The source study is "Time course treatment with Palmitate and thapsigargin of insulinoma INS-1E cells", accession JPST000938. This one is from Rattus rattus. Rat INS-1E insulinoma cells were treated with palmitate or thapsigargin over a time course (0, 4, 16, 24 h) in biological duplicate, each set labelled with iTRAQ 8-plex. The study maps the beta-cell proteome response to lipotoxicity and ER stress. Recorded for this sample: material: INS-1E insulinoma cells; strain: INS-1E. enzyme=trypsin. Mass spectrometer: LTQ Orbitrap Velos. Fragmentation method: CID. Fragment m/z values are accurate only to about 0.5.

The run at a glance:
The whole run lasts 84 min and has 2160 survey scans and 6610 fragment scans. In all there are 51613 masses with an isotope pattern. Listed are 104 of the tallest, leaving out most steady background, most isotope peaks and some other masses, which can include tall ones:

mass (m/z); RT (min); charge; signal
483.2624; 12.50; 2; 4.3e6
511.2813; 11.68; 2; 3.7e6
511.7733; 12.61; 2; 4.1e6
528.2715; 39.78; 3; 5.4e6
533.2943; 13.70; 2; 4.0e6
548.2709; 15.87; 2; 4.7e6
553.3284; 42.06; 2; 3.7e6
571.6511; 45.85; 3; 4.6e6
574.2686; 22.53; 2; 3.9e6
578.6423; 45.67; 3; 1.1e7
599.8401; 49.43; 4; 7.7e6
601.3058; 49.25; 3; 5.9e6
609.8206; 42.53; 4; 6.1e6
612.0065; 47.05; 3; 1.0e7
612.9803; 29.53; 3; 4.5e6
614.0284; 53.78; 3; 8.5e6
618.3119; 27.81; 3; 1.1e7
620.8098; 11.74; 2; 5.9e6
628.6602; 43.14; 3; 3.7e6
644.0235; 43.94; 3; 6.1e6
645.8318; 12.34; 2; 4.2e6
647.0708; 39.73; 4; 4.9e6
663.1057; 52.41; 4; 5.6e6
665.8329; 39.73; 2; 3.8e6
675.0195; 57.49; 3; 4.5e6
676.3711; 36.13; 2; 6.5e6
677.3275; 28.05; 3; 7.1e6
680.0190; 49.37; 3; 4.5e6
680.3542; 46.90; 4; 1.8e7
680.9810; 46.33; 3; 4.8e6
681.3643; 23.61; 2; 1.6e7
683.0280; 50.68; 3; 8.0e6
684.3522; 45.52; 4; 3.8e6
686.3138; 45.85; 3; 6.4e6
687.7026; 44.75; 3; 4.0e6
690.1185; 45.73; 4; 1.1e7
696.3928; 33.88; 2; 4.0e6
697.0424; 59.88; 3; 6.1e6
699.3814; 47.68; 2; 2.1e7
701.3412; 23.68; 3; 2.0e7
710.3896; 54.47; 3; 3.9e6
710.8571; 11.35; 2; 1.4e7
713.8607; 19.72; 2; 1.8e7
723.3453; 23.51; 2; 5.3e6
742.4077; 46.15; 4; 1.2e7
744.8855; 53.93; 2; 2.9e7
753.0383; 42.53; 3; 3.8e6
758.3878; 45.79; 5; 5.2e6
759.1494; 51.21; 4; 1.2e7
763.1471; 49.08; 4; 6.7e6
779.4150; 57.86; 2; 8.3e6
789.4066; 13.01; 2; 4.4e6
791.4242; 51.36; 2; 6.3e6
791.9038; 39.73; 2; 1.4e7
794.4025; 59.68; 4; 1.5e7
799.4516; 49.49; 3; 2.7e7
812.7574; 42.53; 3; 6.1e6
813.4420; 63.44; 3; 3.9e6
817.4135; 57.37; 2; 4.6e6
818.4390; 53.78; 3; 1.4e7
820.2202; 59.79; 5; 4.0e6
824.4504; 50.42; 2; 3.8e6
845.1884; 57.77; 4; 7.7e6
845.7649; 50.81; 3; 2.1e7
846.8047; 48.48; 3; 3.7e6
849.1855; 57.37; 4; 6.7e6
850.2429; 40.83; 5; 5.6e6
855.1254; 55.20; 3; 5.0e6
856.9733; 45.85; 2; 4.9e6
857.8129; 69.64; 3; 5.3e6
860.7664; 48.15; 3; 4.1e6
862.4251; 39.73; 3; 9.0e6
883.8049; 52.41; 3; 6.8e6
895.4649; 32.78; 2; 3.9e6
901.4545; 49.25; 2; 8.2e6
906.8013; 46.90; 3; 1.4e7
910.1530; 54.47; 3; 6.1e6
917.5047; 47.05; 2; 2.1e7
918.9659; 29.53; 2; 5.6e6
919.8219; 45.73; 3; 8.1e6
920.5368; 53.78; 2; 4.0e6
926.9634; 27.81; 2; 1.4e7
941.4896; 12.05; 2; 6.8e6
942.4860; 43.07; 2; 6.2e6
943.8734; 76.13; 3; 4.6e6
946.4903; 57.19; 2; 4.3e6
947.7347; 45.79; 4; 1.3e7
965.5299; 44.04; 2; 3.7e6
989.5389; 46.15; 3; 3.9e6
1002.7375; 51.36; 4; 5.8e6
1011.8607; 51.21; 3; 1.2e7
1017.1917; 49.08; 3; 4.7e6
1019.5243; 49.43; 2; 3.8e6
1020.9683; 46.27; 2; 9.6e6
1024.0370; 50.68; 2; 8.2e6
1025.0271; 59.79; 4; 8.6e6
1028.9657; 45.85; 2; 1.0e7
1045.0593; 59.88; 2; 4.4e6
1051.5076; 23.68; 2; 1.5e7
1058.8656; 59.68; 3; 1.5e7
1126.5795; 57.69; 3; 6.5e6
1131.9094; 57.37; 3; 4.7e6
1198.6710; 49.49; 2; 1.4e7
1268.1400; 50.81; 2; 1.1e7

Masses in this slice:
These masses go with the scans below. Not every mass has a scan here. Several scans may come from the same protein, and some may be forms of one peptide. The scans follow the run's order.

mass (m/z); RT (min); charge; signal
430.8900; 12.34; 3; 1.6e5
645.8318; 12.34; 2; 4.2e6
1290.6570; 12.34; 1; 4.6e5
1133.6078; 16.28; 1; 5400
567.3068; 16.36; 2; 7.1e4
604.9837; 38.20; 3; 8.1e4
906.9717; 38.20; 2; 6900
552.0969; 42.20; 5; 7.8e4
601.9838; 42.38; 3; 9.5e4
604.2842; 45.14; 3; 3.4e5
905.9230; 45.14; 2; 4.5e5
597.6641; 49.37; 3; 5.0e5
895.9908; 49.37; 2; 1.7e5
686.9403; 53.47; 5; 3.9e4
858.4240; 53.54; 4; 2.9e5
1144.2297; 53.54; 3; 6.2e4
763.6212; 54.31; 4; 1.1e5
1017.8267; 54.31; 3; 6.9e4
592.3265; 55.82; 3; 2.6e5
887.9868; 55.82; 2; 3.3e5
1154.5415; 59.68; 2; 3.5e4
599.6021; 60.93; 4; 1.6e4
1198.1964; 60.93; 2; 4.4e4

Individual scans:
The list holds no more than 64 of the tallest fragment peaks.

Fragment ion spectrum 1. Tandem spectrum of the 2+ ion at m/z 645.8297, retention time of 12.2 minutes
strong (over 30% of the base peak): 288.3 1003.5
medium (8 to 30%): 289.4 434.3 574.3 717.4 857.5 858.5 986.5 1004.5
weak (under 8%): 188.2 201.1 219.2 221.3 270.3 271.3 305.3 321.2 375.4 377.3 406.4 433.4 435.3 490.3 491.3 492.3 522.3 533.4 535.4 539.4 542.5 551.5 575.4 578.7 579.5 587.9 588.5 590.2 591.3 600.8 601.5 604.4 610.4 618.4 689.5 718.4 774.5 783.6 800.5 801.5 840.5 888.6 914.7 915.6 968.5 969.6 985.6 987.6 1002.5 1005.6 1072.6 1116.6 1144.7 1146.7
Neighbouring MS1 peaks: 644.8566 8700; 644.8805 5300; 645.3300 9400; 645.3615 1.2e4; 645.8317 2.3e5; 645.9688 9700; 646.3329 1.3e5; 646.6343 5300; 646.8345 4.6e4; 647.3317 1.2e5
Putative peptide: [iTRAQ8plex]-EGPEGNDIR
Chance of being right: 0.99
Assignments: y2 at 288.3; y5 at 574.3; y7 at 800.5; y8 at 857.5; b1 at 434.3; b2 at 491.3; b4 at 717.4; b5 at 774.5; b7 at 1003.5; b8 at 1116.6; y2-NH3 at 271.3; b7-H2O at 985.6; b7-NH3 at 986.5; a1 at 406.4; b1 iso1 at 435.3; b2 iso1 at 492.3; y5 iso1 at 575.4; b4 iso1 at 718.4; y7 iso1 at 801.5; y8 iso1 at 858.5; b7-NH3 iso1 at 987.6; b7 iso1 at 1004.5

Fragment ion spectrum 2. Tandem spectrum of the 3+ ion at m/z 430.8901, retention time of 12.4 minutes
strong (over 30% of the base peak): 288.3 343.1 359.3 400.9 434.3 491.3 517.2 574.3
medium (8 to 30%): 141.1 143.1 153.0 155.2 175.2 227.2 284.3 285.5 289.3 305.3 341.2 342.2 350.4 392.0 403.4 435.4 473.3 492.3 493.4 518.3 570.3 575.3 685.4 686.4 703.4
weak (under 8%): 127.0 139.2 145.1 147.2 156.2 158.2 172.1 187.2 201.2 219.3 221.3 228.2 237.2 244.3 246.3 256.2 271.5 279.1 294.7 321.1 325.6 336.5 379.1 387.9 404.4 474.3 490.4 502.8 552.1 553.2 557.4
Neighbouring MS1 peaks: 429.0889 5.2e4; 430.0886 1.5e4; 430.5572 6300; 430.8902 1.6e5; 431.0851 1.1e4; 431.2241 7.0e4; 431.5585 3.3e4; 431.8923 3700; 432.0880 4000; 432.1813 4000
The same neutral mass as scan 1, at another charge and at about the same time. Recurring here: scan 1's b1, b2, y2 and y5.
Putative peptide: [iTRAQ8plex]-EGPEGNDIR
Chance of being right: 0.99
Assignments: y1 at 175.2; y2 at 288.3; y3 at 403.4; y4 at 517.2; y5 at 574.3; y6 at 703.4; y7++ at 400.9; b1 at 434.3; b2 at 491.3; b4++ at 359.3; y1-NH3 at 158.2; y5-NH3 at 557.4; y6-H2O at 685.4; b2-H2O at 473.3; b3-H2O at 570.3; b4-H2O++ at 350.4; b7-H2O++ at 493.4; y3 iso1 at 404.4; b1 iso1 at 435.4; b2-H2O iso1 at 474.3; b2 iso1 at 492.3; y4 iso1 at 518.3; y5 iso1 at 575.3

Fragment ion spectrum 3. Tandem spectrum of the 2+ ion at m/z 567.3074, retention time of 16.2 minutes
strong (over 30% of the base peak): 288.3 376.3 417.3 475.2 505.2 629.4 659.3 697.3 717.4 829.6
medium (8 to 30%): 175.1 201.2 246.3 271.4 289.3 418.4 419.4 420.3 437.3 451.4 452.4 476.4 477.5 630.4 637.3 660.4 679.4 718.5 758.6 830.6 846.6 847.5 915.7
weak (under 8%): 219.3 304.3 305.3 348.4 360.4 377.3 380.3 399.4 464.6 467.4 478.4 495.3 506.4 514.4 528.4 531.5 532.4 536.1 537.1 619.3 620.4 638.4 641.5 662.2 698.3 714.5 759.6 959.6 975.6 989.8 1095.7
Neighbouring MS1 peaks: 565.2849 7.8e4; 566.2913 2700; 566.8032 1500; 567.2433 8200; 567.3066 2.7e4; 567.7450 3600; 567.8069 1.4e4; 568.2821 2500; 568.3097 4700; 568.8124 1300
Putative peptide: [iTRAQ8plex]-AEPDELR
Chance of being right: 0.99
Assignments: y1 at 175.1; y2 at 288.3; y3 at 417.3; y4 at 532.4; y5 at 629.4; y6 at 758.6; b1 at 376.3; b2 at 505.2; b4 at 717.4; b5 at 846.6; b6 at 959.6; y3-H2O at 399.4; y4-H2O at 514.4; a1 at 348.4; a2 at 477.5; b1 iso1 at 377.3; y3 iso1 at 418.4; b2 iso1 at 506.4; y5 iso1 at 630.4; b4 iso1 at 718.5; y6 iso1 at 759.6; b5 iso1 at 847.5

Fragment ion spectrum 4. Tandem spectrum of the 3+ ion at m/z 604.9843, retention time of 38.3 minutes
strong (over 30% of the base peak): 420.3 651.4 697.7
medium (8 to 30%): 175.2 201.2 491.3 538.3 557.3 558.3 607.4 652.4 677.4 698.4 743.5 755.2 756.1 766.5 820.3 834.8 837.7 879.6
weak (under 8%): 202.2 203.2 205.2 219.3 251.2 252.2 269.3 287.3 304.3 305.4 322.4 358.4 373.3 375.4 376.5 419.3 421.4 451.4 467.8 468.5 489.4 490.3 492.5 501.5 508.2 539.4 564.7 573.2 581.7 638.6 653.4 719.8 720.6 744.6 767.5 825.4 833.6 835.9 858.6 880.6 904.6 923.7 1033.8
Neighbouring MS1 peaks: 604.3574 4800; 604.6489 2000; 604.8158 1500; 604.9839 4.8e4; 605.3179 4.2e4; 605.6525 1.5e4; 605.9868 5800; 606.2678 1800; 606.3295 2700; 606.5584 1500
Putative peptide: [iTRAQ8plex]-DADATRIDIYAER
Chance of being right: 0.99
Assignments: y1 at 175.2; y2 at 304.3; y4 at 538.3; y5 at 651.4; y6 at 766.5; y7 at 879.6; y12++ at 697.7; b1 at 420.3; b2 at 491.3; b4 at 677.4; b6++ at 467.8; b12++ at 820.3; b1 iso1 at 421.4; b2 iso1 at 492.5; y4 iso1 at 539.4; y5 iso1 at 652.4; y6 iso1 at 767.5

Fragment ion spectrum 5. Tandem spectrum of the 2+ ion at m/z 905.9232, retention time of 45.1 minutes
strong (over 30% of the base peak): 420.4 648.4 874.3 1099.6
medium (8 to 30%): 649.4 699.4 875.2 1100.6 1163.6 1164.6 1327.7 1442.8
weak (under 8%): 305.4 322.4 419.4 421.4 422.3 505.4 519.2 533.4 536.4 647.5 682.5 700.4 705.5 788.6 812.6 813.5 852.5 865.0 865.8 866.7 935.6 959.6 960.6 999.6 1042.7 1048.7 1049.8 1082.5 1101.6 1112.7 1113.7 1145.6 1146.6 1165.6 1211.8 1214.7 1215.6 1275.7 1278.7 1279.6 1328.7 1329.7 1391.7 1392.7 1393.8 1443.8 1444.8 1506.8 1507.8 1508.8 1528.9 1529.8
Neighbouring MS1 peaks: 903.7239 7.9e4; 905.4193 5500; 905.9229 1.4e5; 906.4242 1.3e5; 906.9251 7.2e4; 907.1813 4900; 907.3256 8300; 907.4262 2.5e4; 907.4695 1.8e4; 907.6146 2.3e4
Putative peptide: [iTRAQ8plex]-DLDGM[Oxidation]FIYNC[Carbamidomethyl]SR
Chance of being right: 0.99
Assignments: y3 at 422.3; y4 at 536.4; y5 at 699.4; y6 at 812.6; y7 at 959.6; y9 at 1163.6; y10 at 1278.7; y11 at 1391.7; b1 at 420.4; b2 at 533.4; b3 at 648.4; b4 at 705.5; b5 at 852.5; b6 at 999.6; b7 at 1112.7; b8 at 1275.7; a2 at 505.4; b1 iso1 at 421.4; b3 iso1 at 649.4; y5 iso1 at 700.4; y6 iso1 at 813.5; y7 iso1 at 960.6; b7 iso1 at 1113.7; y9 iso1 at 1164.6; y10 iso1 at 1279.6; y11 iso1 at 1392.7

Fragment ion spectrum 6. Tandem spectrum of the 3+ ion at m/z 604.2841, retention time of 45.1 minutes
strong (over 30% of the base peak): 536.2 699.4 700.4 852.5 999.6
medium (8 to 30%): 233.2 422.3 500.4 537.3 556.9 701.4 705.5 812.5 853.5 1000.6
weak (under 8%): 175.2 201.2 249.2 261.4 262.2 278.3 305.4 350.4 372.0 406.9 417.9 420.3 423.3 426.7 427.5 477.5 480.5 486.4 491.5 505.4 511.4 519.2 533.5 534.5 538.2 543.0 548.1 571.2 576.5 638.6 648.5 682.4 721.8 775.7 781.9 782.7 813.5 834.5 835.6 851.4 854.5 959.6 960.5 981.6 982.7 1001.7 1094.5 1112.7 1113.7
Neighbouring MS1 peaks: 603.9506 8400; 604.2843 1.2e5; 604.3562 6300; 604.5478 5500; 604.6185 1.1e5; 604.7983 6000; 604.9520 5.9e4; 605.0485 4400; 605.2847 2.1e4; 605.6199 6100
Same neutral mass as scan 5, at another charge and at about the same time. Recurring here: that scan's b5, b6, b7, y3, y4, y5, y6 and y7.
Putative peptide: [iTRAQ8plex]-DLDGM[Oxidation]FIYNC[Carbamidomethyl]SR
Chance of being right: 0.99
Assignments: y1 at 175.2; y2 at 262.2; y3 at 422.3; y4 at 536.2; y5 at 699.4; y5++ at 350.4; y6 at 812.5; y6++ at 406.9; y7 at 959.6; y7++ at 480.5; b1 at 420.3; b2 at 533.5; b3 at 648.5; b4 at 705.5; b5 at 852.5; b6 at 999.6; b6++ at 500.4; b7 at 1112.7; b7++ at 556.9; b8++ at 638.6; y5-NH3 at 682.4; b5-H2O at 834.5; b6-H2O at 981.6; a2 at 505.4; y3 iso1 at 423.3; b2 iso1 at 534.5; y4 iso1 at 537.3; y5 iso1 at 700.4; y6 iso1 at 813.5; b5-H2O iso1 at 835.6; b5 iso1 at 853.5; y7 iso1 at 960.5; b6-H2O iso1 at 982.7; b6 iso1 at 1000.6; b7 iso1 at 1113.7

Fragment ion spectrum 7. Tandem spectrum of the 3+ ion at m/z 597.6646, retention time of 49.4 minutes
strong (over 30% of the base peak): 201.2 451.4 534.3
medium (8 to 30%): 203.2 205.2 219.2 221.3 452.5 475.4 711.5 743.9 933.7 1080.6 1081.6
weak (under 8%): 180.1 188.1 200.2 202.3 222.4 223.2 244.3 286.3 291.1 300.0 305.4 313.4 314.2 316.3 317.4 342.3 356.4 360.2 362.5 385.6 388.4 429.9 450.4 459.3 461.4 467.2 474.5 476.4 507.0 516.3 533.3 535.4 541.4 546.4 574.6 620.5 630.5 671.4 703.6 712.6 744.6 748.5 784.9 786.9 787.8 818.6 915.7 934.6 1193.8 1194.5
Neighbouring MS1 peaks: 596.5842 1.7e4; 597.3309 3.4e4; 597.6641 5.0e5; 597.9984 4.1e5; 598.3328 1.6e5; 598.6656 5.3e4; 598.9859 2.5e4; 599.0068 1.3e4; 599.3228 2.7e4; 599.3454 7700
Putative peptide: [iTRAQ8plex]-GLVEDDFLM[Oxidation]K[iTRAQ8plex]
Chance of being right: 0.99
Assignments: y1 at 451.4; y3 at 711.5; b1 at 362.5; b2 at 475.4; b3 at 574.6; b4 at 703.6; b5 at 818.6; b6 at 933.7; b7 at 1080.6; b8 at 1193.8; a3 at 546.4; y1 iso1 at 452.5; b2 iso1 at 476.4; y3 iso1 at 712.6; b6 iso1 at 934.6; b7 iso1 at 1081.6

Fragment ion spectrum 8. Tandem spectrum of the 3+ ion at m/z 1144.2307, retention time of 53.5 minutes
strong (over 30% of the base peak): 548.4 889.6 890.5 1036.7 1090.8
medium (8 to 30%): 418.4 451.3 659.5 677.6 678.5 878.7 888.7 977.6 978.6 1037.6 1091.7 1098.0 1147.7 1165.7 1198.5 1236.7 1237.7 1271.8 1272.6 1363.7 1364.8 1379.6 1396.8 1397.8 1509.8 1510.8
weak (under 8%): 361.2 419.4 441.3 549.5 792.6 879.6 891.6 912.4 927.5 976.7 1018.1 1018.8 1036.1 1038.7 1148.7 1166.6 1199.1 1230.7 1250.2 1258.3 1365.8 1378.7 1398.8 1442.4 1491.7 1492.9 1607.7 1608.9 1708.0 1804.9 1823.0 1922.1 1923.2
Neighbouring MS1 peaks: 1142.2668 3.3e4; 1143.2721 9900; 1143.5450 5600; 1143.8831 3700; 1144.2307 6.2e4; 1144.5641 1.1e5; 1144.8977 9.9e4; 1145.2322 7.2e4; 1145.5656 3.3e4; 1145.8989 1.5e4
Putative peptide: [iTRAQ8plex]-LC[Carbamidomethyl]YHVLGTDQSEDVLC[Carbamidomethyl]AEFPDEPK[iTRAQ8plex]
Chance of being right: 0.99
Assignments: y1 at 451.3; y2 at 548.4; y3 at 677.6; y4 at 792.6; y5 at 889.6; y6 at 1036.7; y7 at 1165.7; y8 at 1236.7; y9 at 1396.8; y10 at 1509.8; y11 at 1608.9; b1 at 418.4; b4 at 878.7; b5 at 977.6; b6 at 1090.8; b7 at 1147.7; b9 at 1363.7; b12 at 1708.0; b13 at 1823.0; b14 at 1922.1; b15++ at 1018.1; b16++ at 1098.0; b18++ at 1198.5; b19++ at 1271.8; b22++ at 1442.4; y3-H2O at 659.5; y9-H2O at 1378.7; y9-NH3 at 1379.6; b8-H2O at 1230.7; b13-H2O at 1804.9; b1 iso1 at 419.4; y2 iso1 at 549.5; y3 iso1 at 678.5; b4 iso1 at 879.6; y5 iso1 at 890.5; b5 iso1 at 978.6; y6 iso1 at 1037.6; b6 iso1 at 1091.7; y7 iso1 at 1166.6; y8 iso1 at 1237.7; b9 iso1 at 1364.8; y9 iso1 at 1397.8; y10 iso1 at 1510.8; b14 iso1 at 1923.2

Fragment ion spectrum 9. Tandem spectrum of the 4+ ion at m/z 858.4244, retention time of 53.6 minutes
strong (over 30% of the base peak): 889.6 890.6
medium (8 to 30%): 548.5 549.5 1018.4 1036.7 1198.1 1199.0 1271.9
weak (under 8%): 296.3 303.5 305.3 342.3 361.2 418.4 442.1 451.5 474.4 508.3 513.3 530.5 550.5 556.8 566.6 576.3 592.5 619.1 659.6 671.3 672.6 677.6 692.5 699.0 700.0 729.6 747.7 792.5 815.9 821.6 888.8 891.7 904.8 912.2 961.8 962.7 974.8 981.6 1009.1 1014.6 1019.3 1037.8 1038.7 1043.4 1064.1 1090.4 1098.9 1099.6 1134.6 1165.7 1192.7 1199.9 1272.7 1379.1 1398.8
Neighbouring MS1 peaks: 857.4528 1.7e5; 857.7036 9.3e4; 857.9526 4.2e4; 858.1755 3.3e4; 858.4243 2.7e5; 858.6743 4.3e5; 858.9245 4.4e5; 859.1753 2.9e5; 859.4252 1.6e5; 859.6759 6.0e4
The same neutral mass as scan 8, in a different charge state and at about the same time. The peaks in common include scan 8's b19++, y1, y2, y3, y4, y5, y6 and y7.
Putative peptide: [iTRAQ8plex]-LC[Carbamidomethyl]YHVLGTDQSEDVLC[Carbamidomethyl]AEFPDEPK[iTRAQ8plex]
Chance of being right: 0.99
Assignments: y1 at 451.5; y2 at 548.5; y3 at 677.6; y4 at 792.5; y5 at 889.6; y6 at 1036.7; y7 at 1165.7; y8++ at 619.1; y9++ at 699.0; b13++ at 912.2; b15++ at 1018.4; b18++ at 1198.1; b19++ at 1271.9; y2-H2O at 530.5; b15-H2O++ at 1009.1; y2 iso1 at 549.5; y5 iso1 at 890.6; y6 iso1 at 1037.8

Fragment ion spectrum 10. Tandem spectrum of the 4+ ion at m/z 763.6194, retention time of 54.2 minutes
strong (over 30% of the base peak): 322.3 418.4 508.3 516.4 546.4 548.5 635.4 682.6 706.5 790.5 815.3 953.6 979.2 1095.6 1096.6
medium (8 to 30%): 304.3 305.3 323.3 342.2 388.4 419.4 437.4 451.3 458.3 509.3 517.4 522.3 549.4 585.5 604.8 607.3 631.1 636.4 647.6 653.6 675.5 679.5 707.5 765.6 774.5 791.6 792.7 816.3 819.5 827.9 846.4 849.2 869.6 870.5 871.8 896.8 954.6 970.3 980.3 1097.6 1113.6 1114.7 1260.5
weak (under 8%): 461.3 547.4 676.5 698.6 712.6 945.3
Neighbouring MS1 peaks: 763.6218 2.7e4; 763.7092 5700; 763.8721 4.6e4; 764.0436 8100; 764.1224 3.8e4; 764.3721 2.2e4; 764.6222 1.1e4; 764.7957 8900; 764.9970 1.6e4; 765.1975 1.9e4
Putative peptide: [iTRAQ8plex]-LQEDYC[Carbamidomethyl]M[Oxidation]YTK[iTRAQ8plex]PEDFVADFR
Chance of being right: 0.99
Assignments: y2 at 322.3; y3 at 437.4; y4 at 508.3; y5 at 607.3; y7 at 869.6; y9 at 1095.6; y9++ at 548.5; y11++ at 815.3; y12++ at 896.8; b1 at 418.4; b2 at 546.4; b3 at 675.5; b4 at 790.5; b5 at 953.6; b6 at 1113.6; b7 at 1260.5; b8++ at 712.6; b10++ at 979.2; y5++ or y2-H2O at 304.3; y13++ or b10-H2O++ at 970.3; b1 iso1 at 419.4; y4 iso1 at 509.3; b2 iso1 at 547.4; b3 iso1 at 676.5; b4 iso1 at 791.6; y7 iso1 at 870.5; b5 iso1 at 954.6; y9 iso1 at 1096.6; b6 iso1 at 1114.7

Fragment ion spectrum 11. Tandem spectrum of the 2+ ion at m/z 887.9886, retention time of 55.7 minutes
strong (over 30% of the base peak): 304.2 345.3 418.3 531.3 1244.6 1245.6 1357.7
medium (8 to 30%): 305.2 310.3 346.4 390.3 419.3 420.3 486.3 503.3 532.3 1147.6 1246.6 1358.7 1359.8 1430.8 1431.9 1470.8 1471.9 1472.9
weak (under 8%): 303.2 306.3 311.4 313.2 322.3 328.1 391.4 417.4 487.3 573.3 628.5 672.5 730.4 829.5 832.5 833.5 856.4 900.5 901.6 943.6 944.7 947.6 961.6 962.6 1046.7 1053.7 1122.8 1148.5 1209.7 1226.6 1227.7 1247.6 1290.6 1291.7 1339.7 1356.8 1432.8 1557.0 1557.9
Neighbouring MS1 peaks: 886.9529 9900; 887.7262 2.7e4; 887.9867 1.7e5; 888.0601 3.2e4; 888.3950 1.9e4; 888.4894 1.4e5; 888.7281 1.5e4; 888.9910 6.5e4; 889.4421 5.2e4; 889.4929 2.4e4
Putative peptide: [iTRAQ8plex]-LLPGEEC[Carbamidomethyl]VLDGLR
Chance of being right: 0.99
Assignments: y3 at 345.3; y5 at 573.3; y6 at 672.5; y7 at 832.5; y8 at 961.6; y10 at 1147.6; y11 at 1244.6; y12 at 1357.7; b1 at 418.3; b2 at 531.3; b3 at 628.5; b6 at 943.6; b10 at 1430.8; y11-H2O at 1226.6; y12-H2O at 1339.7; a1 at 390.3; a2 at 503.3; b1 iso1 at 419.3; b2 iso1 at 532.3; y7 iso1 at 833.5; b6 iso1 at 944.7; y10 iso1 at 1148.5; y11 iso1 at 1245.6; y12 iso1 at 1358.7; b10 iso1 at 1431.9

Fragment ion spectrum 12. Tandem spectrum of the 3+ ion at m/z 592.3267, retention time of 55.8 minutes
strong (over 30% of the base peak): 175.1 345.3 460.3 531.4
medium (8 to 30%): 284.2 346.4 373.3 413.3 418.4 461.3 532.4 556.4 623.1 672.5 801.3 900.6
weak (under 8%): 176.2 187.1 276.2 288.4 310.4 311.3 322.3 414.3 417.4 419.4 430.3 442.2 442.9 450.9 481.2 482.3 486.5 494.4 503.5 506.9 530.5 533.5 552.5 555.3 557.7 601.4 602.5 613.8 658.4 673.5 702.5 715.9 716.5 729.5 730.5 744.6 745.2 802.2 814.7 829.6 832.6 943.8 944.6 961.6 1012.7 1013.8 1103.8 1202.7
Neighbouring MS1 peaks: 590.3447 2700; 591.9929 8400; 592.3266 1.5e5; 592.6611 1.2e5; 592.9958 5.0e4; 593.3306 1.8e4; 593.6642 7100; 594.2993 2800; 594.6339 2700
The same neutral mass as scan 11, at another charge and at about the same time. Recurring here: that scan's b1, b2, y3, y6 and y8.
Putative peptide: [iTRAQ8plex]-LLPGEEC[Carbamidomethyl]VLDGLR
Chance of being right: 0.99
Assignments: y1 at 175.1; y2 at 288.4; y3 at 345.3; y4 at 460.3; y6 at 672.5; y8 at 961.6; y11++ at 623.1; b1 at 418.4; b2 at 531.4; b5 at 814.7; b7++ at 552.5; b8 at 1202.7; b9++ at 658.4; b10++ at 715.9; b11++ at 744.6; b12++ at 801.3; y5-NH3 at 556.4; a2 at 503.5; b1 iso1 at 419.4; y4 iso1 at 461.3; b2 iso1 at 532.4; y6 iso1 at 673.5

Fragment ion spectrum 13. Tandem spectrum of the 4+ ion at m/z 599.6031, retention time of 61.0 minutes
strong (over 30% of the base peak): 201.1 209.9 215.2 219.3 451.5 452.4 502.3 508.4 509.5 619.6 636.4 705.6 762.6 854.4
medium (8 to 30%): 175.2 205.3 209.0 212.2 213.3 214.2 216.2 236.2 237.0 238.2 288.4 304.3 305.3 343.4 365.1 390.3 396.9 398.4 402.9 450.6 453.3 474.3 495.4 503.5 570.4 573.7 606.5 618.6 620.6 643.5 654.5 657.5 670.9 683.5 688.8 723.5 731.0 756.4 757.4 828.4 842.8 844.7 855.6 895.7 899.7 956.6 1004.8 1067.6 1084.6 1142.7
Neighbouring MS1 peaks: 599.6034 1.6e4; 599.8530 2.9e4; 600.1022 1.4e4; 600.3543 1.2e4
Putative peptide: [iTRAQ8plex]-LSTVVDADEIIVLSQGK[iTRAQ8plex]
Chance of being right: 0.90
Assignments: y1 at 451.5; y2 at 508.4; y3 at 636.4; y4 at 723.5; y14++ at 895.7; b1++ at 209.9; b3 at 606.5; b4 at 705.6; b11++ at 731.0; a1 at 390.3; y1 iso1 at 452.4

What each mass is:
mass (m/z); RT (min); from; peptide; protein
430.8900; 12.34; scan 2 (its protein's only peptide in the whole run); [iTRAQ8plex]-EGPEGNDIR; Ampd2 (or a close relative) (rests on one peptide)
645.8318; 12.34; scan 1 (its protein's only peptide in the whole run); [iTRAQ8plex]-EGPEGNDIR; Ampd2 (or a close relative) (rests on one peptide)
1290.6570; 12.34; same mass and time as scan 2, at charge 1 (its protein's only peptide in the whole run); [iTRAQ8plex]-EGPEGNDIR; Ampd2 (or a close relative) (rests on one peptide)
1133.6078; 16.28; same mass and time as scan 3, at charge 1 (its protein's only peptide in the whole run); [iTRAQ8plex]-AEPDELR; C2cd2 (rests on one peptide)
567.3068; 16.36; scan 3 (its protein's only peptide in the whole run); [iTRAQ8plex]-AEPDELR; C2cd2 (rests on one peptide)
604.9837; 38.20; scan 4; [iTRAQ8plex]-DADATRIDIYAER; Morc2
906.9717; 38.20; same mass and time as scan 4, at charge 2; [iTRAQ8plex]-DADATRIDIYAER; Morc2
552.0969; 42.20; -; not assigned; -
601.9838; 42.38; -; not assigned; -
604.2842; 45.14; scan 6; [iTRAQ8plex]-DLDGM[Oxidation]FIYNC[Carbamidomethyl]SR; Morc2
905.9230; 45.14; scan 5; [iTRAQ8plex]-DLDGM[Oxidation]FIYNC[Carbamidomethyl]SR; Morc2
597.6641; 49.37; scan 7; [iTRAQ8plex]-GLVEDDFLM[Oxidation]K[iTRAQ8plex]; Sbf1
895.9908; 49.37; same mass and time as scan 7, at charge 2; [iTRAQ8plex]-GLVEDDFLM[Oxidation]K[iTRAQ8plex]; Sbf1
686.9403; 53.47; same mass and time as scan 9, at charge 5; [iTRAQ8plex]-LC[Carbamidomethyl]YHVLGTDQSEDVLC[Carbamidomethyl]AEFPDEPK[iTRAQ8plex]; Prep
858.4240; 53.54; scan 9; [iTRAQ8plex]-LC[Carbamidomethyl]YHVLGTDQSEDVLC[Carbamidomethyl]AEFPDEPK[iTRAQ8plex]; Prep
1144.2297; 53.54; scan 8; [iTRAQ8plex]-LC[Carbamidomethyl]YHVLGTDQSEDVLC[Carbamidomethyl]AEFPDEPK[iTRAQ8plex]; Prep
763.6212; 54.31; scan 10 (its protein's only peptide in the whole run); [iTRAQ8plex]-LQEDYC[Carbamidomethyl]M[Oxidation]YTK[iTRAQ8plex]PEDFVADFR; Trim24 (rests on one peptide)
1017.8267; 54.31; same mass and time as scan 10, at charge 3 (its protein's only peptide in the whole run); [iTRAQ8plex]-LQEDYC[Carbamidomethyl]M[Oxidation]YTK[iTRAQ8plex]PEDFVADFR; Trim24 (rests on one peptide)
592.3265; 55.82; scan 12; [iTRAQ8plex]-LLPGEEC[Carbamidomethyl]VLDGLR; Sbf1
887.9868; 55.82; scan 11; [iTRAQ8plex]-LLPGEEC[Carbamidomethyl]VLDGLR; Sbf1
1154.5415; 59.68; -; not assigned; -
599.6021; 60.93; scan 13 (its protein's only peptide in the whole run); [iTRAQ8plex]-LSTVVDADEIIVLSQGK[iTRAQ8plex]; Abcb7 (rests on one peptide)
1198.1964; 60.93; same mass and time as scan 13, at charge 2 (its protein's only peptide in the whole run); [iTRAQ8plex]-LSTVVDADEIIVLSQGK[iTRAQ8plex]; Abcb7 (rests on one peptide)

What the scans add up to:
- Scans 4, 5 and 6: 2 peptides of MORC family CW-type zinc finger 2 (Morc2, A0A0G2JWF7, Rattus norvegicus). These scans cover residues 42-54 and 378-389 of its 1031 residues.
- Scans 7, 11 and 12: 2 peptides of SET binding factor 1 (Sbf1, M0RAP5, Rattus norvegicus). These scans cover residues 409-418 and 889-901 of its 1893 residues.